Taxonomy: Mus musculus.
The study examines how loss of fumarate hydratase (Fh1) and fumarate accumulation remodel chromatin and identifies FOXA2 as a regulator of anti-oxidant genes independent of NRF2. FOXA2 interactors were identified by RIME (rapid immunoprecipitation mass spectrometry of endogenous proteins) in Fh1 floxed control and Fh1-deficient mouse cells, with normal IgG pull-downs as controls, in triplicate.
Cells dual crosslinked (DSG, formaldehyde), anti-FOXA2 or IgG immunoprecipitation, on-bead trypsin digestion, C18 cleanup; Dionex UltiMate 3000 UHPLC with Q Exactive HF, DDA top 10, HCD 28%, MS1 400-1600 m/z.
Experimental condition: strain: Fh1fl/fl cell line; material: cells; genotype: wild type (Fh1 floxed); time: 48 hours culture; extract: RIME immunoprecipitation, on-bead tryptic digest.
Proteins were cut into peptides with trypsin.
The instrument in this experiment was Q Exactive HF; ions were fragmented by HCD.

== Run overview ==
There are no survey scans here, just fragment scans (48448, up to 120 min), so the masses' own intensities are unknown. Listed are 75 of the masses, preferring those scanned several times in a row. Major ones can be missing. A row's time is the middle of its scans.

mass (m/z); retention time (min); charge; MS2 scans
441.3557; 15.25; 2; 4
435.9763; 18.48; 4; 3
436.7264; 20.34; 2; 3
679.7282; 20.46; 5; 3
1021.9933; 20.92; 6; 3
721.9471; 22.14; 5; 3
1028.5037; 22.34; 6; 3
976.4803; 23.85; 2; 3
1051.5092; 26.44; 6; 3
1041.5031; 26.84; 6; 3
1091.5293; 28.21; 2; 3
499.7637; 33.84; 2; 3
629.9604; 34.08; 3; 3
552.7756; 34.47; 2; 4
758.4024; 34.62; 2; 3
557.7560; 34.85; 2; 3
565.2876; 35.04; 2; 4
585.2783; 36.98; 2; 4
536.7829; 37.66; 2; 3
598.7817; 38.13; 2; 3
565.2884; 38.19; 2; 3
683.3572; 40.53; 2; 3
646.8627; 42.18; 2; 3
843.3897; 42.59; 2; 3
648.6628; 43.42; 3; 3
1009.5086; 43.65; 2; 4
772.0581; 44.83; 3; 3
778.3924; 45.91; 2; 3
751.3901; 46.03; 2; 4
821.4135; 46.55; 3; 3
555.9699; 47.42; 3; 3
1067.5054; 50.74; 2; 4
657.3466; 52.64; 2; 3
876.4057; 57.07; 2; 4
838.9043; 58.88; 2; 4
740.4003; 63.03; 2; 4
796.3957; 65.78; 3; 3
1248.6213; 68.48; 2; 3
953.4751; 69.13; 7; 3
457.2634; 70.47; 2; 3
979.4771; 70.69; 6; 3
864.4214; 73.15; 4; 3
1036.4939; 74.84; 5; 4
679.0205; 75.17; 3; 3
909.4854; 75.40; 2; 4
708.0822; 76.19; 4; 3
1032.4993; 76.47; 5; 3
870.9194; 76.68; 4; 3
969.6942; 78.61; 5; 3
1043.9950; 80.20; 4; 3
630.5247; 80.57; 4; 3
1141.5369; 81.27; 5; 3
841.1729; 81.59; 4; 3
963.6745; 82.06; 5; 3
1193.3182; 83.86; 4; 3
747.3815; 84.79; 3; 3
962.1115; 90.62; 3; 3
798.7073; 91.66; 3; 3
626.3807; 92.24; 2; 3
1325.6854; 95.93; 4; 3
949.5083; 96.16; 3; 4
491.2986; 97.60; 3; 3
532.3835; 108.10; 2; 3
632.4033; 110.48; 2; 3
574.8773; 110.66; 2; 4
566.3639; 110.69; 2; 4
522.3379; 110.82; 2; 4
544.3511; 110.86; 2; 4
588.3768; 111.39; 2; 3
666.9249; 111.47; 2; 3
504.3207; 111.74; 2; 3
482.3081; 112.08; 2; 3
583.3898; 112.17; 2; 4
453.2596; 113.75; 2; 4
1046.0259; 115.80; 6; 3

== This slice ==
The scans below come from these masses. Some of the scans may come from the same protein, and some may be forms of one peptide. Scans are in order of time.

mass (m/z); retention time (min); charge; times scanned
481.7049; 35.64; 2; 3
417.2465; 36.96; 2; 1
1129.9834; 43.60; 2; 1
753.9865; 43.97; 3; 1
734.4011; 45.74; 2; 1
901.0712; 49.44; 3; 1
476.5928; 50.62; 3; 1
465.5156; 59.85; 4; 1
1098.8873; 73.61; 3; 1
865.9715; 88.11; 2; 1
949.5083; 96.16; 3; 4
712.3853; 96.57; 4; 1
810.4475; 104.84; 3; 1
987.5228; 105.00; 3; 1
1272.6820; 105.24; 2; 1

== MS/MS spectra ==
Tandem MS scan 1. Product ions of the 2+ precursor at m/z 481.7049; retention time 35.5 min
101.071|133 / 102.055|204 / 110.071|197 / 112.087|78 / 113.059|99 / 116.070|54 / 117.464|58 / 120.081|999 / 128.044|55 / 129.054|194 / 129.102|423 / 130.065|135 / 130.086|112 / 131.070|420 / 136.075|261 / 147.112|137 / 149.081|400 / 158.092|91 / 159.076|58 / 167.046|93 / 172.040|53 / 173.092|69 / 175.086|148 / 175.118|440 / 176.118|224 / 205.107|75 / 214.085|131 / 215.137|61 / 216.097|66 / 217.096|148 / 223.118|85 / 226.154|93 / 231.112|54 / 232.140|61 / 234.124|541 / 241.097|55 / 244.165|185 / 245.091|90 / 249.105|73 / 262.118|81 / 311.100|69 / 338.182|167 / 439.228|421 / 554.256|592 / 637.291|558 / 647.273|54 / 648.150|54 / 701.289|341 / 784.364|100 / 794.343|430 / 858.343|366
Peptide call: NFM[Oxidation]DTYR
Match probability: 0.99
Protein: Sterol O-acyltransferase 1 (Soat1, Q61263)
What each peak is:
  112.087 R-NH3 immonium
  120.081 F immonium
  136.075 Y immonium
  158.092 y1-NH3
  175.118 y1
  234.124 a2
  245.091 b2-NH3
  262.118 b2
  338.182 y2
  439.228 y3
  554.256 y4
  637.291 y5-CH4SO
  701.289 y5
  784.364 y6-CH4SO

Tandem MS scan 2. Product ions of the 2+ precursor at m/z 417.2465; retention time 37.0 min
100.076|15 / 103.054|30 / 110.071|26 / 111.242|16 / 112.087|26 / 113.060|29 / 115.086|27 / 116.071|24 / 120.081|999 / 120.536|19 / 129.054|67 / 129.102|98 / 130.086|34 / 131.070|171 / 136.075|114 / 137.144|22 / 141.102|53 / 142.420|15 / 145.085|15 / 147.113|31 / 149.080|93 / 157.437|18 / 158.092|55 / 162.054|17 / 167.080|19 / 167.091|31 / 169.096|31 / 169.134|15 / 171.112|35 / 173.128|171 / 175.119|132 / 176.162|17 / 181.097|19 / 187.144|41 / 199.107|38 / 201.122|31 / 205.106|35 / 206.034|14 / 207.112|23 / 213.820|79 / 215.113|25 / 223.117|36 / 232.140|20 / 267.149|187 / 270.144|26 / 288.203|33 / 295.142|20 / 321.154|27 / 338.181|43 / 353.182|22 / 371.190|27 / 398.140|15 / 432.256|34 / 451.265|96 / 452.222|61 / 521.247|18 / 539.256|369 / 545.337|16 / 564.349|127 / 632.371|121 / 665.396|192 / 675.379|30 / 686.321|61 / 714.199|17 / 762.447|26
Peptide call: APTLIYR
Match probability: 0.99
Protein: Sterol O-acyltransferase 1 (Soat1, Q61263)
What each peak is:
  112.087 R-NH3 immonium
  136.075 Y immonium
  141.102 a2
  158.092 y1-NH3
  169.096 b2
  175.119 y1
  270.144 b3
  321.154 y2-NH3
  338.181 y2
  451.265 y3
  564.349 y4
  665.396 y5
  762.447 y6

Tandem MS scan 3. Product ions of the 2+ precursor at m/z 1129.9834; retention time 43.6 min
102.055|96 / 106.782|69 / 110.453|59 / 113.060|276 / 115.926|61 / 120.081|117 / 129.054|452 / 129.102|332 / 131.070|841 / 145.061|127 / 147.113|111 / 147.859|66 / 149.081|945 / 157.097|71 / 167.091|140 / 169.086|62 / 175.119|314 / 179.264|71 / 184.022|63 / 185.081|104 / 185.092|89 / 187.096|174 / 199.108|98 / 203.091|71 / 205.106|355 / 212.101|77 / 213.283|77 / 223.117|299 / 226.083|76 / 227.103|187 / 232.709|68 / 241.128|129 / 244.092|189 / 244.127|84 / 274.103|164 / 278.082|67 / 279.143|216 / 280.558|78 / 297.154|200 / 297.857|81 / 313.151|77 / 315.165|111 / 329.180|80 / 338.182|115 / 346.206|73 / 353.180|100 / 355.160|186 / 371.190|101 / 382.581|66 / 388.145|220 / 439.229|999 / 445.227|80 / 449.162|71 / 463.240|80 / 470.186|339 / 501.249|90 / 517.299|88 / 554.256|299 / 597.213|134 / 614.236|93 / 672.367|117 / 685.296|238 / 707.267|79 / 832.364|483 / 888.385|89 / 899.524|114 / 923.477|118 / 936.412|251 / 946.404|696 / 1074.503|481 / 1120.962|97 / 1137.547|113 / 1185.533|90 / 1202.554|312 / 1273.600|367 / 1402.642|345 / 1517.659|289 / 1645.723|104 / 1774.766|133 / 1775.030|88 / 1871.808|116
Compared with scan 1, the neutral mass is about 1296.56 Da heavier. The peaks in common include scan 1's y1, y2, y3 and y4.
Peptide call: SGENPEQDEAQKNFMDTYR
Match probability: 0.99
Protein: Sterol O-acyltransferase 1 (Soat1, Q61263)
What each peak is:
  102.055 E immonium
  120.081 F immonium
  145.061 b2
  175.119 y1
  199.108 int(PE-CO)
  212.101 int(NP)
  226.083 int(EN-H2O)
  227.103 int(PE)
  244.092 int(EN)
  274.103 b3
  338.182 y2
  355.160 int(PEQ)
  388.145 b4
  439.229 y3
  470.186 int(ENPE)
  554.256 y4
  597.213 b6-NH3
  614.236 b6
  685.296 y5
  832.364 y6
  936.412 y15 2+
  946.404 y7
  1074.503 y8
  1185.533 y9-NH3
  1202.554 y9
  1273.600 y10
  1402.642 y11
  1517.659 y12
  1645.723 y13
  1774.766 y14
  1871.808 y15

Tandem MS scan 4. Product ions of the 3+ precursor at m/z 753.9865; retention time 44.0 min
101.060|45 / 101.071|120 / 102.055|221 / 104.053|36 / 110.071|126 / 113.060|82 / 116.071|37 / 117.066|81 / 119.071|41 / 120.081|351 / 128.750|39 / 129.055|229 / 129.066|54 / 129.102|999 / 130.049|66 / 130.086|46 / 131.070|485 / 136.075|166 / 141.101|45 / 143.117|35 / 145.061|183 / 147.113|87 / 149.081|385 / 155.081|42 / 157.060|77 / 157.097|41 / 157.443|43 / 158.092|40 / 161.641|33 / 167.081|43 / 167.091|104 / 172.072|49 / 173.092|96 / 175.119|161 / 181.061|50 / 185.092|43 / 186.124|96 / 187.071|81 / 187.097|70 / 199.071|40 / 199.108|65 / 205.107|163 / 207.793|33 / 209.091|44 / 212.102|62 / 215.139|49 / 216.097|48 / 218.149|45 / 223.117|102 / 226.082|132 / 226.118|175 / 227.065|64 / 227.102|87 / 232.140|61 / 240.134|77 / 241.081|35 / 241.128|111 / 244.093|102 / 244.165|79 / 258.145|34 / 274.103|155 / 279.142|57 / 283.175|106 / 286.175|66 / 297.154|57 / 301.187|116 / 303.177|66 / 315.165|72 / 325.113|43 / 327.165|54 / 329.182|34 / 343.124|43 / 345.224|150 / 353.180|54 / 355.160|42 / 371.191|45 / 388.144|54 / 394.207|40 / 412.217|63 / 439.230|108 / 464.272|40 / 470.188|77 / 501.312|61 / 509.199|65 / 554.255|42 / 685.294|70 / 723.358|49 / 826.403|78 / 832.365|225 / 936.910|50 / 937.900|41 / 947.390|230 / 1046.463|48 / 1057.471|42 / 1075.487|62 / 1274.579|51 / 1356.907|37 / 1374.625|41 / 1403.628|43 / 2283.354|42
Against scan 3, the neutral mass is about 0.99 Da heavier. Shared peaks include that scan's b2, b3, b4, y1, y3, y4, y5 and y6. Moved by the same mass, divided by the ion's charge: scan 3's y7 to 947.390, y8 to 1075.487, y10 to 1274.579, y11 to 1403.628, y15 2+ to 936.910.
Peptide call: SGENPEQDEAQKN[Deamidated]FMDTYR
Match probability: 0.99
Protein: Sterol O-acyltransferase 1 (Soat1, Q61263)
What each peak is:
  101.071 Q immonium
  102.055 E immonium
  104.053 M immonium
  117.066 a2
  120.081 F immonium
  136.075 Y immonium
  145.061 b2
  158.092 y1-NH3
  175.119 y1
  274.103 b3
  355.160 int(PEQ)
  388.144 b4
  439.230 y3
  470.188 int(ENPE)
  554.255 y4
  685.294 y5
  832.365 y6
  936.910 y15 2+
  947.390 y7
  1057.471 y8-H2O
  1075.487 y8
  1274.579 y10
  1403.628 y11

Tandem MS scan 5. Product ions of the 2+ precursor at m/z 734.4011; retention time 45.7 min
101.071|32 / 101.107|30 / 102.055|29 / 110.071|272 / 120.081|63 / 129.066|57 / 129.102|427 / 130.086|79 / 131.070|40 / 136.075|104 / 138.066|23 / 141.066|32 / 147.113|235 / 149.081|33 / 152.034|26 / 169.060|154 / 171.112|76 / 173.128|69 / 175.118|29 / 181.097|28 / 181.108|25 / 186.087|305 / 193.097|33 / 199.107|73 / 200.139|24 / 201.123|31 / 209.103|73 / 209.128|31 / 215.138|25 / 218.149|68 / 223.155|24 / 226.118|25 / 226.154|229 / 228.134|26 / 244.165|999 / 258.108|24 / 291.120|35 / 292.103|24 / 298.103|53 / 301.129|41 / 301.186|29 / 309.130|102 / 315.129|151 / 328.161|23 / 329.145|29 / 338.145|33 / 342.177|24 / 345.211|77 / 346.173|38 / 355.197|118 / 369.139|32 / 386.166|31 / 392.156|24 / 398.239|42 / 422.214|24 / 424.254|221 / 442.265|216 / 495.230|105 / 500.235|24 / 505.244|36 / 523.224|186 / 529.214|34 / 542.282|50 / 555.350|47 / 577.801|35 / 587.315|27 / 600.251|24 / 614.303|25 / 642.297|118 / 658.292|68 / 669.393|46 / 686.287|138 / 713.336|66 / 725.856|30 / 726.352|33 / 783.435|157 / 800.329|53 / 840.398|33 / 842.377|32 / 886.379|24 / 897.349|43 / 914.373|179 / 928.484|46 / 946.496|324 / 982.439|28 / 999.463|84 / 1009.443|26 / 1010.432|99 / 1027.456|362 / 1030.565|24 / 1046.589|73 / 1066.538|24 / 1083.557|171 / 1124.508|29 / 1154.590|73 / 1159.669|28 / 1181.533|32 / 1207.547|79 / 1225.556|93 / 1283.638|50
Peptide call: NGHITMK[Glutaryl]QLIAK
Match probability: 0.35
Protein: Sterol O-acyltransferase 1 (Soat1, Q61263), if the peptide is right
What each peak is:
  101.071 Q immonium
  101.107 K immonium
  110.071 H immonium
  129.102 y1-H2O
  130.086 y1-NH3
  147.113 y1
  200.139 y2-H2O
  201.123 y2-NH3
  218.149 y2
  291.120 b3-H2O
  292.103 b3-NH3
  309.130 b3
  422.214 b4
  555.350 y5-NH3
  1046.589 y8
  1159.669 y9

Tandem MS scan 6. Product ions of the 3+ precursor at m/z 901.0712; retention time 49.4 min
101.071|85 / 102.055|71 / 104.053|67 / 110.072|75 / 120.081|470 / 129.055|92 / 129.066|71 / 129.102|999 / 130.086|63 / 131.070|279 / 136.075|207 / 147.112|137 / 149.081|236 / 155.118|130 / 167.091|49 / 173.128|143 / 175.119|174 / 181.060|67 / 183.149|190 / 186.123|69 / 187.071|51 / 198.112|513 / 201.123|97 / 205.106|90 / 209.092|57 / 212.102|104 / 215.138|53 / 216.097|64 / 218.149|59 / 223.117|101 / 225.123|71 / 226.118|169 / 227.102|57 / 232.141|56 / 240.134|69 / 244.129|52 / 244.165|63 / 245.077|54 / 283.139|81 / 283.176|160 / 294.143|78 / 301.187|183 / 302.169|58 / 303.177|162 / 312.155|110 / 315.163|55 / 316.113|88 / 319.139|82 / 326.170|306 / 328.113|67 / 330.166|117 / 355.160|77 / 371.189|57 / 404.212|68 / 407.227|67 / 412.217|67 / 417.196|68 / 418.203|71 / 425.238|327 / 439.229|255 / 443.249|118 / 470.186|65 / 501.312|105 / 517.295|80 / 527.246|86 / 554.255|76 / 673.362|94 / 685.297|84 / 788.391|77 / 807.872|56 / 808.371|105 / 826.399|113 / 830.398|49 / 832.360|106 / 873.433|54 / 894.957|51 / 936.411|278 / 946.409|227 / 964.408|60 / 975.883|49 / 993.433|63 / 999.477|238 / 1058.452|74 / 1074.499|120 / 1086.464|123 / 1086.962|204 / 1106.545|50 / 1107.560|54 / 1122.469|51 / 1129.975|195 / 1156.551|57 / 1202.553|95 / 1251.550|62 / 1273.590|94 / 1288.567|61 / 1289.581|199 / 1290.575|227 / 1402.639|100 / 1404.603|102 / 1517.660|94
Compared with scan 3, this peptide measures about 442.24 Da heavier. The peaks in common include that scan's y6, y7, y8, y9, y10, y11, y12 and y15 2+. Shifted by that mass: that scan's b4 to 830.398 (b7 here).
Peptide call: LSK[Glutaryl]SGENPEQDEAQKNFMDTYR
Match probability: 0.90
Protein: Sterol O-acyltransferase 1 (Soat1, Q61263)
What each peak is:
  101.071 Q immonium
  102.055 E immonium
  104.053 M immonium
  120.081 F immonium
  136.075 Y immonium
  173.128 a2
  175.119 y1
  201.123 b2
  316.113 int(DEA)
  355.160 int(PEQ)
  417.196 int(SK[Glutaryl]S)
  425.238 b3-H2O
  439.229 y3
  443.249 b3
  470.186 int(ENPE)
  554.255 y4
  685.297 y5
  830.398 b7
  832.360 y6
  936.411 y15 2+
  946.409 y7
  993.433 y16 2+
  1074.499 y8
  1086.464 y18 2+
  1086.962 y18 2+ isotope
  1129.975 y19 2+
  1202.553 y9
  1273.590 y10
  1402.639 y11
  1517.660 y12

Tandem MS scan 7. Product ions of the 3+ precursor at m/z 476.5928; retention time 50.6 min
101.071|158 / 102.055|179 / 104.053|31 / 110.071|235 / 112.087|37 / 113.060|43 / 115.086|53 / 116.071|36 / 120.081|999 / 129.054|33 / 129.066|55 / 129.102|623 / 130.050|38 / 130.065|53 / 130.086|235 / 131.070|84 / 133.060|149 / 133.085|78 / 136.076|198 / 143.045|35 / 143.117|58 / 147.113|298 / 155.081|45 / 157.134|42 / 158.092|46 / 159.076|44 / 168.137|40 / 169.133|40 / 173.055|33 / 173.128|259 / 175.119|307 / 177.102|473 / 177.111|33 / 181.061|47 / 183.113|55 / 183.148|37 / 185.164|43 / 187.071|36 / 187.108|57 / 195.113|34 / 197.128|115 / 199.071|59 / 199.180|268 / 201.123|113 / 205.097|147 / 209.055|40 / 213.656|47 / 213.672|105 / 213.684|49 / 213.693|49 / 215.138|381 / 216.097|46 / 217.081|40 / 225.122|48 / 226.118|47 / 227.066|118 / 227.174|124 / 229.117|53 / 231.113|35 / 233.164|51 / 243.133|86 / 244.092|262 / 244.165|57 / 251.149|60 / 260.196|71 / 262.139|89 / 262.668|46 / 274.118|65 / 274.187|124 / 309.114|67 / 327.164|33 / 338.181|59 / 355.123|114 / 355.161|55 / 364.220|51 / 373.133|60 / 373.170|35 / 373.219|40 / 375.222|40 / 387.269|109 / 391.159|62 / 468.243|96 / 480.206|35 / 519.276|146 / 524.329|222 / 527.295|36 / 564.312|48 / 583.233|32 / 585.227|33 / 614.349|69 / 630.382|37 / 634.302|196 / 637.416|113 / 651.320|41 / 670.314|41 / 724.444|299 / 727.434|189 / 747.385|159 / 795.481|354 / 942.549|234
Peptide call: IEDQFASLHIVR
Match probability: 0.99
Protein: WD repeat-containing protein 89 (Wdr89, Q9D0R9)
What each peak is:
  101.071 Q immonium
  102.055 E immonium
  110.071 H immonium
  112.087 R-NH3 immonium
  120.081 F immonium
  158.092 y1-NH3
  175.119 y1
  215.138 a2
  225.122 b2-H2O
  243.133 b2
  262.668 y4 2+
  274.187 y2
  338.181 int(SLH)
  355.123 int(EDQ-H2O)
  373.133 int(EDQ)
  387.269 y3
  391.159 int(DQF)
  524.329 y4
  527.295 y9-NH3 2+
  637.416 y5
  724.444 y6
  795.481 y7
  942.549 y8

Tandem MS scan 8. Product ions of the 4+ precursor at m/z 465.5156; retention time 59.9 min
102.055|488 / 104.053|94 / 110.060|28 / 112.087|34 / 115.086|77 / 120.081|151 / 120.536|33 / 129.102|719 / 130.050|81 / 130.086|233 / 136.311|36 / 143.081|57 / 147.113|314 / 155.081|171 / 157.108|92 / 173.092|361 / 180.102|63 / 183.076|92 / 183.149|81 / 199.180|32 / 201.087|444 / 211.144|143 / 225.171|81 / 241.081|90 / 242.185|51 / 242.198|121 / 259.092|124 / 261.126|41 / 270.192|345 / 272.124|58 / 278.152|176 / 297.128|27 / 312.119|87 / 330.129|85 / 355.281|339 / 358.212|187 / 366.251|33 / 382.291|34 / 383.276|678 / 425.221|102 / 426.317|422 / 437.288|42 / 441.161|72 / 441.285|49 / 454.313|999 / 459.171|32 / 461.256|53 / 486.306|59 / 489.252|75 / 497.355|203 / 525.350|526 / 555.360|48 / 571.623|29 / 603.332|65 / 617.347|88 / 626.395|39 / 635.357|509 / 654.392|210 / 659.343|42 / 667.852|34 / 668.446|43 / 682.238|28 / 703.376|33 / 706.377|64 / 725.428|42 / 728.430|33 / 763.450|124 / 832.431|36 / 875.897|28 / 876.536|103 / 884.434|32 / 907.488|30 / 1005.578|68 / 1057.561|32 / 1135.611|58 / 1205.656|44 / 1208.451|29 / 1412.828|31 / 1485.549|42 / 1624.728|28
Peptide call: RLLAAEAEELKPLFMK
Match probability: 0.99
Protein: Sterol O-acyltransferase 1 (Soat1, Q61263)
What each peak is:
  102.055 E immonium
  104.053 M immonium
  112.087 R-NH3 immonium
  115.086 int(AA-CO)
  120.081 F immonium
  129.102 y1-H2O
  130.086 y1-NH3
  143.081 int(AA)
  147.113 y1
  173.092 int(AE-CO)
  183.076 int(AE-H2O)
  183.149 int(PL-CO)
  201.087 int(AE)
  211.144 int(PL)
  241.081 int(EE-H2O)
  242.185 int(LK)
  242.198 a2
  259.092 int(EE)
  261.126 y2-NH3
  270.192 b2
  272.124 int(AAE)
  278.152 y2
  312.119 int(EAE-H2O)
  330.129 int(EAE)
  355.281 a3
  358.212 int(PLF)
  366.251 b3-NH3
  383.276 b3
  425.221 y3
  426.317 a4
  437.288 b4-NH3
  454.313 b4
  459.171 int(EAEE)
  461.256 p-NH3 4+
  486.306 int(KPLF)
  489.252 int(PLFM)
  497.355 a5
  525.350 b5
  603.332 y10 2+
  626.395 a6
  635.357 y5
  654.392 b6
  659.343 y11-NH3 2+
  667.852 y11 2+
  703.376 y12 2+
  725.428 b7
  763.450 y6
  876.536 y7
  1005.578 y8
  1205.656 y10

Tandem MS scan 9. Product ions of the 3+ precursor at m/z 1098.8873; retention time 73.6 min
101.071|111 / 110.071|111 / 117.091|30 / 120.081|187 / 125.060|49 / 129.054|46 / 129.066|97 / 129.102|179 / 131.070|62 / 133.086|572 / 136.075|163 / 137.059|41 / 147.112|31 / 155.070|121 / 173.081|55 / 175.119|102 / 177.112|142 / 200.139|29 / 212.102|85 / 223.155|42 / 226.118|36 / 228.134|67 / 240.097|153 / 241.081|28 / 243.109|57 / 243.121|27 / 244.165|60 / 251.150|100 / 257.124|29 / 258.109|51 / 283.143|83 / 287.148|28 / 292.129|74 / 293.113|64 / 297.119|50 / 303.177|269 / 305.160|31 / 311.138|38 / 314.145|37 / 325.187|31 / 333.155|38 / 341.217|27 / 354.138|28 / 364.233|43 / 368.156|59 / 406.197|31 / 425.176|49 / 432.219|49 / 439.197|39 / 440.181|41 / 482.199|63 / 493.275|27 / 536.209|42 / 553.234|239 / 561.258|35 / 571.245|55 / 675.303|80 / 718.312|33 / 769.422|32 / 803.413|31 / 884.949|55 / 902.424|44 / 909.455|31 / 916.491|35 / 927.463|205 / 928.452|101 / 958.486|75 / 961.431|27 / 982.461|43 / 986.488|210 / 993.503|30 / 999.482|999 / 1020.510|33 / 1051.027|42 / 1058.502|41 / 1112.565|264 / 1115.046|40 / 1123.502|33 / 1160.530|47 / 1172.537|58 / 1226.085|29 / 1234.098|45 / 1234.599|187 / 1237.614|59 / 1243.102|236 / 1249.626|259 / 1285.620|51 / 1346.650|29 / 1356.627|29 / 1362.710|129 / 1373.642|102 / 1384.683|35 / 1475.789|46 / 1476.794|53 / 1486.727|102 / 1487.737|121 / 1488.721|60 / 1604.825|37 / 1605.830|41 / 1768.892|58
Peptide call: AAGGGGLLGASFKSTGSSVPELEYAAAEFERLK with an aluminium ion in place of three protons (+23.958 Da); the site is not settled
Match probability: 0.40
Alternatives: NPMLWATVLSSYYFGGNASRAGTPRHVSVR [0.15]
More than one peptide fits the precursor and some of the fragments.
Protein: Nephrocystin-3 (Nphp3, Q7TNH6), if the peptide is right
What each peak is, assuming the first:
  120.081 F immonium
  129.102 y1-H2O
  136.075 Y immonium
  147.112 y1
  200.139 y3-NH3 2+
  257.124 b4
  314.145 b5
  803.413 b19 2+
  928.452 b21 2+
  1285.620 y23 2+
  1605.830 b19

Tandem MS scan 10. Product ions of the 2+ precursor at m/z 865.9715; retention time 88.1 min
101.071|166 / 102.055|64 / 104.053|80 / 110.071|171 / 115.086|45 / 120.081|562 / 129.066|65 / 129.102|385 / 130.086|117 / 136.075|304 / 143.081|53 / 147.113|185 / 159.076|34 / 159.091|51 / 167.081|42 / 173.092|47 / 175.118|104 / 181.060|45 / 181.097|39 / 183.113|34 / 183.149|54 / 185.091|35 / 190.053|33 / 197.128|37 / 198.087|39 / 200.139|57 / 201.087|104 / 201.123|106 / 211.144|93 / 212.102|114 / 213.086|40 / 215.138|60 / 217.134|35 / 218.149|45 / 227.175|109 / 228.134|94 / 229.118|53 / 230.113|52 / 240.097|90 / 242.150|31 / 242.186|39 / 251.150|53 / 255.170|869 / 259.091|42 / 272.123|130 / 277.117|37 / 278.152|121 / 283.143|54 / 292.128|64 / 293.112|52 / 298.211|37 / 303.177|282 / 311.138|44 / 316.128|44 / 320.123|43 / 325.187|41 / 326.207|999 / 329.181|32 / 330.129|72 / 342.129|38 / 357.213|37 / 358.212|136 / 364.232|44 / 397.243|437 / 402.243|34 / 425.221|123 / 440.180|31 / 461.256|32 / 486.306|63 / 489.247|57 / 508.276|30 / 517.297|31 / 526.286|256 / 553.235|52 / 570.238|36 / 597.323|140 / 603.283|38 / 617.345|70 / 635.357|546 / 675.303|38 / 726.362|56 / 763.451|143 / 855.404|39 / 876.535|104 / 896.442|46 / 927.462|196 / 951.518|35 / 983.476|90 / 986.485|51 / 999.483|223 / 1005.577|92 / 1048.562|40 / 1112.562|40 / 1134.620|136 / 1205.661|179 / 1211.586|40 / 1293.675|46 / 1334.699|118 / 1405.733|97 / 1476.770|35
Against scan 8, the neutral mass is about 128.10 Da lighter. Recurring here: that scan's y1, y2, y3, y5, y6, y7, y8 and y10. Moved by the same mass: scan 8's b3 to 255.170 (b2 here), b4 to 326.207 (b3 here), b5 to 397.243 (b4 here), b6 to 526.286 (b5 here), b7 to 597.323 (b6 here).
Peptide call: [Formyl]-LLAAEAEELKPLFMK
Match probability: 0.90
Protein: Sterol O-acyltransferase 1 (Soat1, Q61263)
What each peak is:
  102.055 E immonium
  104.053 M immonium
  115.086 int(AA-CO)
  120.081 F immonium
  129.102 y1-H2O
  130.086 y1-NH3
  143.081 int(AA)
  147.113 y1
  173.092 int(AE-CO)
  183.149 int(PL-CO)
  201.087 int(AE)
  211.144 int(PL)
  227.175 a2
  242.186 int(LK)
  255.170 b2
  259.091 int(EE)
  272.123 int(AAE)
  278.152 y2
  298.211 a3
  326.207 b3
  330.129 int(EAE)
  358.212 int(PLF)
  397.243 b4
  425.221 y3
  486.306 int(KPLF)
  508.276 b5-H2O
  526.286 b5
  597.323 b6
  635.357 y5
  726.362 b7
  763.451 y6
  855.404 b8
  876.535 y7
  1005.577 y8
  1134.620 y9
  1205.661 y10
  1334.699 y11
  1405.733 y12
  1476.770 y13

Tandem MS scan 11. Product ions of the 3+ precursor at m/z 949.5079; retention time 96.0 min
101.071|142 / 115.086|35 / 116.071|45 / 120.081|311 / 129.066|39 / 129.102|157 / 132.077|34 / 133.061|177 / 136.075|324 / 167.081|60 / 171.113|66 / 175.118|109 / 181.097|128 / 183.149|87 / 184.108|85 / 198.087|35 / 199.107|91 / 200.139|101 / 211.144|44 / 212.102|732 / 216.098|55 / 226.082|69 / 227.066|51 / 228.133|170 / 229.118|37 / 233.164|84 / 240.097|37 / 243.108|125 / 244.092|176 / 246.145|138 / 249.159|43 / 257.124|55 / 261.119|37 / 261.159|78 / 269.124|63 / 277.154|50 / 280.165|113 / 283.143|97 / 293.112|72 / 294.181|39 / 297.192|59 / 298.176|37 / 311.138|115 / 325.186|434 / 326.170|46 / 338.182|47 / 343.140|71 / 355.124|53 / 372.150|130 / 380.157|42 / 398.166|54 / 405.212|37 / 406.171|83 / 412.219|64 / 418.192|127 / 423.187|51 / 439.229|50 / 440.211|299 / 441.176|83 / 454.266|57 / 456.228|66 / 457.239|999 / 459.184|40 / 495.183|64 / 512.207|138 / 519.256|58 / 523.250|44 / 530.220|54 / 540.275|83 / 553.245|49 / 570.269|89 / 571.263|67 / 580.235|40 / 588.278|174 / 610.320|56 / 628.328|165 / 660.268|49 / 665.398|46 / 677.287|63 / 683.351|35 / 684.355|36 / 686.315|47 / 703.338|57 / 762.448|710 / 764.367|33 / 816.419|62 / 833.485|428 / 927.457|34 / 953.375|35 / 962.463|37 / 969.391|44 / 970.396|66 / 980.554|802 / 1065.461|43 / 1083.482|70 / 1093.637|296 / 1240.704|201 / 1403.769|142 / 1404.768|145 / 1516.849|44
Relative to scan 2, this peptide measures about 2013.02 Da heavier. Shared peaks include scan 2's y1, y2, y5 and y6.
Peptide call: SSKDPLPTVNQYLYFLFAPTLIYR
Match probability: 0.99
Protein: Sterol O-acyltransferase 1 (Soat1, Q61263)
What each peak is:
  101.071 Q immonium
  120.081 F immonium
  136.075 Y immonium
  175.118 y1
  280.165 int(PTV-H2O)
  298.176 int(PTV)
  326.170 int(DPL)
  338.182 y2
  405.212 int(QYL)
  406.171 int(NQY)
  412.219 int(PTVN)
  418.192 b4
  454.266 int(KDPL)
  519.256 int(NQYL)
  540.275 int(PTVNQ)
  610.320 b6-H2O
  628.328 b6
  665.398 y5
  703.338 int(PTVNQY)
  762.448 y6
  833.485 y7
  980.554 y8
  1093.637 y9
  1240.704 y10
  1403.769 y11
  1404.768 y11 isotope
  1516.849 y12

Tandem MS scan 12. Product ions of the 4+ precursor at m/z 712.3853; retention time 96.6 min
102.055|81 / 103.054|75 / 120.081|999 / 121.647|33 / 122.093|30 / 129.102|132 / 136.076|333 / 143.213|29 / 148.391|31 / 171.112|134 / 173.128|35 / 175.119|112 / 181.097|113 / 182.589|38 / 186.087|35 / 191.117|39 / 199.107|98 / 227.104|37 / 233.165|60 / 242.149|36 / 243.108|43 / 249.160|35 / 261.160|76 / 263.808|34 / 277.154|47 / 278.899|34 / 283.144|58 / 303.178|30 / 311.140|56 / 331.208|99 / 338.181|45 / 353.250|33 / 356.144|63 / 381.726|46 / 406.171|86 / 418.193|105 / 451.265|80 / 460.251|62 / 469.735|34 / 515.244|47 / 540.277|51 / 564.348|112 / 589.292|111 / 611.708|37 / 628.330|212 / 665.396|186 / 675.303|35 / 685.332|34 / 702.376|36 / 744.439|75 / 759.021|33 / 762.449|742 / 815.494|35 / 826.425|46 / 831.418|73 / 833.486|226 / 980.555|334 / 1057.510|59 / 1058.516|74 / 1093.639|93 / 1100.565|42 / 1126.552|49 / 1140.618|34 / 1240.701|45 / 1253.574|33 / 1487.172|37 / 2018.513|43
The same neutral mass as scan 11, at another charge. Recurring here: that scan's y1, y2, y5, y6, y7, y8, y9 and y10.
Peptide call: SSKDPLPTVNQYLYFLFAPTLIYR
Match probability: 0.99
Protein: Sterol O-acyltransferase 1 (Soat1, Q61263)
What each peak is:
  120.081 F immonium
  136.076 Y immonium
  171.112 int(PT-CO)
  175.119 y1
  181.097 int(PT-H2O)
  199.107 int(PT)
  233.165 int(FL-CO)
  243.108 int(NQ)
  249.160 int(YL-CO)
  261.160 int(FL)
  277.154 int(YL)
  283.144 int(YF-CO)
  311.140 int(YF)
  338.181 y2
  381.726 y6 2+
  406.171 int(NQY)
  418.193 b4
  451.265 y3
  515.244 b5
  540.277 int(PTVNQ)
  564.348 y4
  628.330 b6
  665.396 y5
  744.439 y6-H2O
  762.449 y6
  826.425 b8
  833.486 y7
  980.555 y8
  1093.639 y9
  1240.701 y10

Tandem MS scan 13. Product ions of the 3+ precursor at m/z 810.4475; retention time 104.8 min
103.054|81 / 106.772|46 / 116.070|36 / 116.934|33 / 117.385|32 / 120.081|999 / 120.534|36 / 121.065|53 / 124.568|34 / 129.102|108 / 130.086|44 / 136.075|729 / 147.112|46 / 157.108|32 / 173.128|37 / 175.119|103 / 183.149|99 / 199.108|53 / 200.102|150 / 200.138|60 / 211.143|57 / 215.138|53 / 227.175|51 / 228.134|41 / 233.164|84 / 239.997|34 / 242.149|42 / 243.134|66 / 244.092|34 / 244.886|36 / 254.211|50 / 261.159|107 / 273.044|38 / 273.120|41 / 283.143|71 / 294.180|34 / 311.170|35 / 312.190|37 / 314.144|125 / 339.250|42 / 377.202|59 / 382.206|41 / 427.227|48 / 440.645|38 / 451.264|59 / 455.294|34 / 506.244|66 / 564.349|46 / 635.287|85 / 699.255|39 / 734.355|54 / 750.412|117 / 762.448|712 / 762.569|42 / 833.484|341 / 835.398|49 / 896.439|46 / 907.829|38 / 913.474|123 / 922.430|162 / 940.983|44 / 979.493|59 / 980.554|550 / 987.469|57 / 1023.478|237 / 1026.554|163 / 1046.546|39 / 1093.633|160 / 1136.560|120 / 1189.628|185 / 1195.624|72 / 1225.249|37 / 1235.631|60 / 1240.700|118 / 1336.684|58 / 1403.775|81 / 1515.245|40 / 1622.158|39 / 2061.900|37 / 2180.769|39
Relative to scan 11, the neutral mass is about 417.18 Da lighter. Recurring here: scan 11's y1, y6, y7, y8, y9, y10 and y11. Shifted by that mass: scan 11's b6 to 211.143 (b2 here).
Peptide call: PLPTVNQYLYFLFAPTLIYR
Match probability: 0.95
Protein: Sterol O-acyltransferase 1 (Soat1, Q61263)
What each peak is:
  120.081 F immonium
  136.075 Y immonium
  157.108 y1-H2O
  175.119 y1
  183.149 a2
  199.108 int(PT)
  211.143 b2
  215.138 int(TL)
  227.175 int(LI)
  233.164 int(FL-CO)
  261.159 int(FL)
  294.180 int(LPT-H2O)
  312.190 int(LPT)
  451.264 y3
  564.349 y4
  750.412 b7
  762.448 y6
  833.484 y7
  896.439 b8-NH3
  913.474 b8
  980.554 y8
  1026.554 b9
  1093.633 y9
  1189.628 b10
  1240.700 y10
  1336.684 b11
  1403.775 y11

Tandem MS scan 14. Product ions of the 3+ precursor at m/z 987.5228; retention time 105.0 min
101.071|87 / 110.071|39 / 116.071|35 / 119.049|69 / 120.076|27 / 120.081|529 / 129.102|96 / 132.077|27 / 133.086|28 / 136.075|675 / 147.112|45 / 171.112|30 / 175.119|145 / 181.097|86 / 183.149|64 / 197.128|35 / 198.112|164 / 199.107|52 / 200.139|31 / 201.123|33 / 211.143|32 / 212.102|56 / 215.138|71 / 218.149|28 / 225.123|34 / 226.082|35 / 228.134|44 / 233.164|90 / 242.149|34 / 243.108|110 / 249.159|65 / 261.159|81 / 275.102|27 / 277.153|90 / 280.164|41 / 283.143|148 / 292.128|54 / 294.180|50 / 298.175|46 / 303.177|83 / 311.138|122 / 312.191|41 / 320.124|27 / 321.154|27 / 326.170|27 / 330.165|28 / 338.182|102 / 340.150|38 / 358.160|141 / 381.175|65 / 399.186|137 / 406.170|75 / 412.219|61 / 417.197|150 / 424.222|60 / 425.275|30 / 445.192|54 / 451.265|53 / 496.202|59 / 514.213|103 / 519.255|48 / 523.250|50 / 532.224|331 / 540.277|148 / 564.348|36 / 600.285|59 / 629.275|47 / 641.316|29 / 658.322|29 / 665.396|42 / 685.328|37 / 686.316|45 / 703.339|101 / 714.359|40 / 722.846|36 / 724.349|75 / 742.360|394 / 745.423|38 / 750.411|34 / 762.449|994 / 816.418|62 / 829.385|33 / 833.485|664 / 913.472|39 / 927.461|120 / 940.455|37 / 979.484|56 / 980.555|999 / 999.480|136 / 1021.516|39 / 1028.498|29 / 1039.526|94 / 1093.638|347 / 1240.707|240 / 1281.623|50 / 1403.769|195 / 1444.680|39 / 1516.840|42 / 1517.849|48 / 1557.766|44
Relative to scan 12, the neutral mass is about 114.03 Da heavier. Shared peaks include scan 12's y3, y4, y5, y6, y7, y8, y9 and y10. Shifted by that mass: scan 12's b4 to 532.224, b5 to 629.275, b6 to 742.360, b8 to 940.455.
Peptide call: SSK[Glutaryl]DPLPTVNQYLYFLFAPTLIYR
Match probability: 0.85
Protein: Sterol O-acyltransferase 1 (Soat1, Q61263)
What each peak is:
  101.071 Q immonium
  120.081 F immonium
  136.075 Y immonium
  171.112 int(PT-CO)
  175.119 y1
  181.097 int(PT-H2O)
  183.149 int(PL-CO)
  197.128 int(TL-H2O)
  199.107 int(PT)
  201.123 int(TV)
  211.143 int(PL)
  215.138 int(TL)
  233.164 int(FL-CO)
  243.108 int(NQ)
  249.159 int(YL-CO)
  261.159 int(FL)
  277.153 int(YL)
  280.164 int(PTV-H2O)
  283.143 int(YF-CO)
  292.128 int(QY)
  294.180 int(LPT-H2O)
  298.175 int(PTV)
  311.138 int(YF)
  312.191 int(LPT)
  321.154 y2-NH3
  326.170 int(DPL)
  330.165 int(SK[Glutaryl])
  338.182 y2
  358.160 int(K[Glutaryl]D)
  399.186 b3-H2O
  406.170 int(NQY)
  412.219 int(PTVN)
  417.197 b3
  424.222 int(LYF)
  425.275 int(PTLI)
  445.192 int(SK[Glutaryl]D)
  451.265 y3
  514.213 b4-H2O
  519.255 int(NQYL)
  532.224 b4
  540.277 int(PTVNQ)
  564.348 y4
  629.275 b5
  641.316 b11 2+
  665.396 y5
  703.339 int(PTVNQY)
  722.846 b12 2+
  724.349 b6-H2O
  742.360 b6
  745.423 y6-NH3
  750.411 y12-NH3 2+
  762.449 y6
  833.485 y7
  940.455 b8
  980.555 y8
  1021.516 b9-H2O
  1039.526 b9
  1093.638 y9
  1240.707 y10
  1281.623 b11
  1403.769 y11
  1444.680 b12
  1516.840 y12
  1517.849 y12 isotope
  1557.766 b13

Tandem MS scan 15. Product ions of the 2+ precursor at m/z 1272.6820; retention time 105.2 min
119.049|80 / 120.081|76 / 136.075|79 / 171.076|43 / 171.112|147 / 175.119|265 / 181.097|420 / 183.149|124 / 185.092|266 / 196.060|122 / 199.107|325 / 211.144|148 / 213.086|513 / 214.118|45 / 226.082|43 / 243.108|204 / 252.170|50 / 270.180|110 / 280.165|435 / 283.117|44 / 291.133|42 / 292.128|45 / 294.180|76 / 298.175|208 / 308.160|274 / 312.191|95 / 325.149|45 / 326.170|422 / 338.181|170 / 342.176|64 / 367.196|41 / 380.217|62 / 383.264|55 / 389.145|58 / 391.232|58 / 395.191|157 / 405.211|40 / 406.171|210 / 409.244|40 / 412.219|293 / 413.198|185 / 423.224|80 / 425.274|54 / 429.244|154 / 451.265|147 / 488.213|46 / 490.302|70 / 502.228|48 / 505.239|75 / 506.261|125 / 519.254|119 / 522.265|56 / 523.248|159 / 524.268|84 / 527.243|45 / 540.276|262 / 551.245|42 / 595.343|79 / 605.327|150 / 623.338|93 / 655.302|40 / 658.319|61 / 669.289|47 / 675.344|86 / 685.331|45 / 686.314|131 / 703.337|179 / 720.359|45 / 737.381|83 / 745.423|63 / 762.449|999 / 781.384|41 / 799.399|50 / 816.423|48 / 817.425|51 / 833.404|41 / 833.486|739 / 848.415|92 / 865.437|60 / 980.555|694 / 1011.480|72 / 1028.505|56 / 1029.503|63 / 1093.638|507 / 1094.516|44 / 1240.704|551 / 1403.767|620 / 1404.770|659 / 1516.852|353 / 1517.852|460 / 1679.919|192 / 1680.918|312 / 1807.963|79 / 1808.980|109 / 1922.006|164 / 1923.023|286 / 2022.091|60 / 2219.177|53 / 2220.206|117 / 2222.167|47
Against scan 13, the neutral mass is about 115.03 Da heavier. Recurring here: that scan's y1, y3, y6, y7, y8, y9, y10 and y11. Moved by the same mass: scan 13's b2 to 326.170 (b3 here), b7 to 865.437 (b8 here), b8 to 1028.505 (b9 here).
Peptide call: DPLPTVNQYLYFLFAPTLIYR
Match probability: 0.99
Protein: Sterol O-acyltransferase 1 (Soat1, Q61263)
What each peak is:
  120.081 F immonium
  136.075 Y immonium
  171.112 int(PT-CO)
  175.119 y1
  181.097 int(PT-H2O)
  183.149 int(PL-CO)
  185.092 a2
  199.107 int(PT)
  211.144 int(PL)
  213.086 b2
  214.118 int(VN)
  243.108 int(NQ)
  292.128 int(QY)
  294.180 int(LPT-H2O)
  298.175 a3
  308.160 b3-H2O
  312.191 int(LPT)
  326.170 b3
  338.181 y2
  342.176 int(VNQ)
  405.211 b4-H2O
  406.171 int(NQY)
  409.244 int(PLPT)
  412.219 int(PTVN)
  423.224 b4
  425.274 int(PTLI)
  451.265 y3
  505.239 int(VNQY)
  506.261 b5-H2O
  519.254 int(NQYL)
  524.268 b5
  540.276 int(PTVNQ)
  595.343 a6
  605.327 b6-H2O
  623.338 b6
  703.337 int(PTVNQY)
  720.359 b7-NH3
  737.381 b7
  745.423 y6-NH3
  762.449 y6
  833.486 y7
  848.415 b8-NH3
  865.437 b8
  980.555 y8
  1011.480 b9-NH3
  1028.505 b9
  1029.503 b9 isotope
  1093.638 y9
  1240.704 y10
  1403.767 y11
  1404.770 y11 isotope
  1516.852 y12
  1517.852 y12 isotope
  1679.919 y13
  1680.918 y13 isotope
  1807.963 y14
  1808.980 y14 isotope
  1922.006 y15
  1923.023 y15 isotope
  2219.177 y18

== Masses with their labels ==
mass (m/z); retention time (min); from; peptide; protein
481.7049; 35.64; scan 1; NFM[Oxidation]DTYR; Soat1
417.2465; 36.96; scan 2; APTLIYR; Soat1
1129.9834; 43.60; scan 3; SGENPEQDEAQKNFMDTYR; Soat1
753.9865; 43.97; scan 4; SGENPEQDEAQKN[Deamidated]FMDTYR; Soat1
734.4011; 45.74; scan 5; NGHITMK[Glutaryl]QLIAK (only a guess); Soat1, if the peptide is right
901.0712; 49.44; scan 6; LSK[Glutaryl]SGENPEQDEAQKNFMDTYR; Soat1
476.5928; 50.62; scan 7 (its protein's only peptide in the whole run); IEDQFASLHIVR; Wdr89 (rests on one peptide)
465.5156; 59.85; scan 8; RLLAAEAEELKPLFMK; Soat1
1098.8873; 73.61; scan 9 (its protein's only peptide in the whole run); AAGGGGLLGASFKSTGSSVPELEYAAAEFERLK with an aluminium ion in place of three protons (+23.958 Da) (unlocalised) (only a guess); Nphp3, if the peptide is right (rests on one peptide)
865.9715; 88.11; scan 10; [Formyl]-LLAAEAEELKPLFMK; Soat1
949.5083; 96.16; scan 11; SSKDPLPTVNQYLYFLFAPTLIYR; Soat1
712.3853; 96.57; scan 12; SSKDPLPTVNQYLYFLFAPTLIYR; Soat1
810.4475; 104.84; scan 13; PLPTVNQYLYFLFAPTLIYR; Soat1
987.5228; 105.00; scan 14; SSK[Glutaryl]DPLPTVNQYLYFLFAPTLIYR; Soat1
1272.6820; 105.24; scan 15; DPLPTVNQYLYFLFAPTLIYR; Soat1

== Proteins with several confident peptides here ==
- Scans 1, 2, 3, 4, 6, 8, 10, 11, 12, 13, 14 and 15: 9 peptides of Sterol O-acyltransferase 1 (Soat1, Q61263). These scans cover residues 7-28, 42-57 and 276-299 of its 540 residues. Scan 5 may belong here too.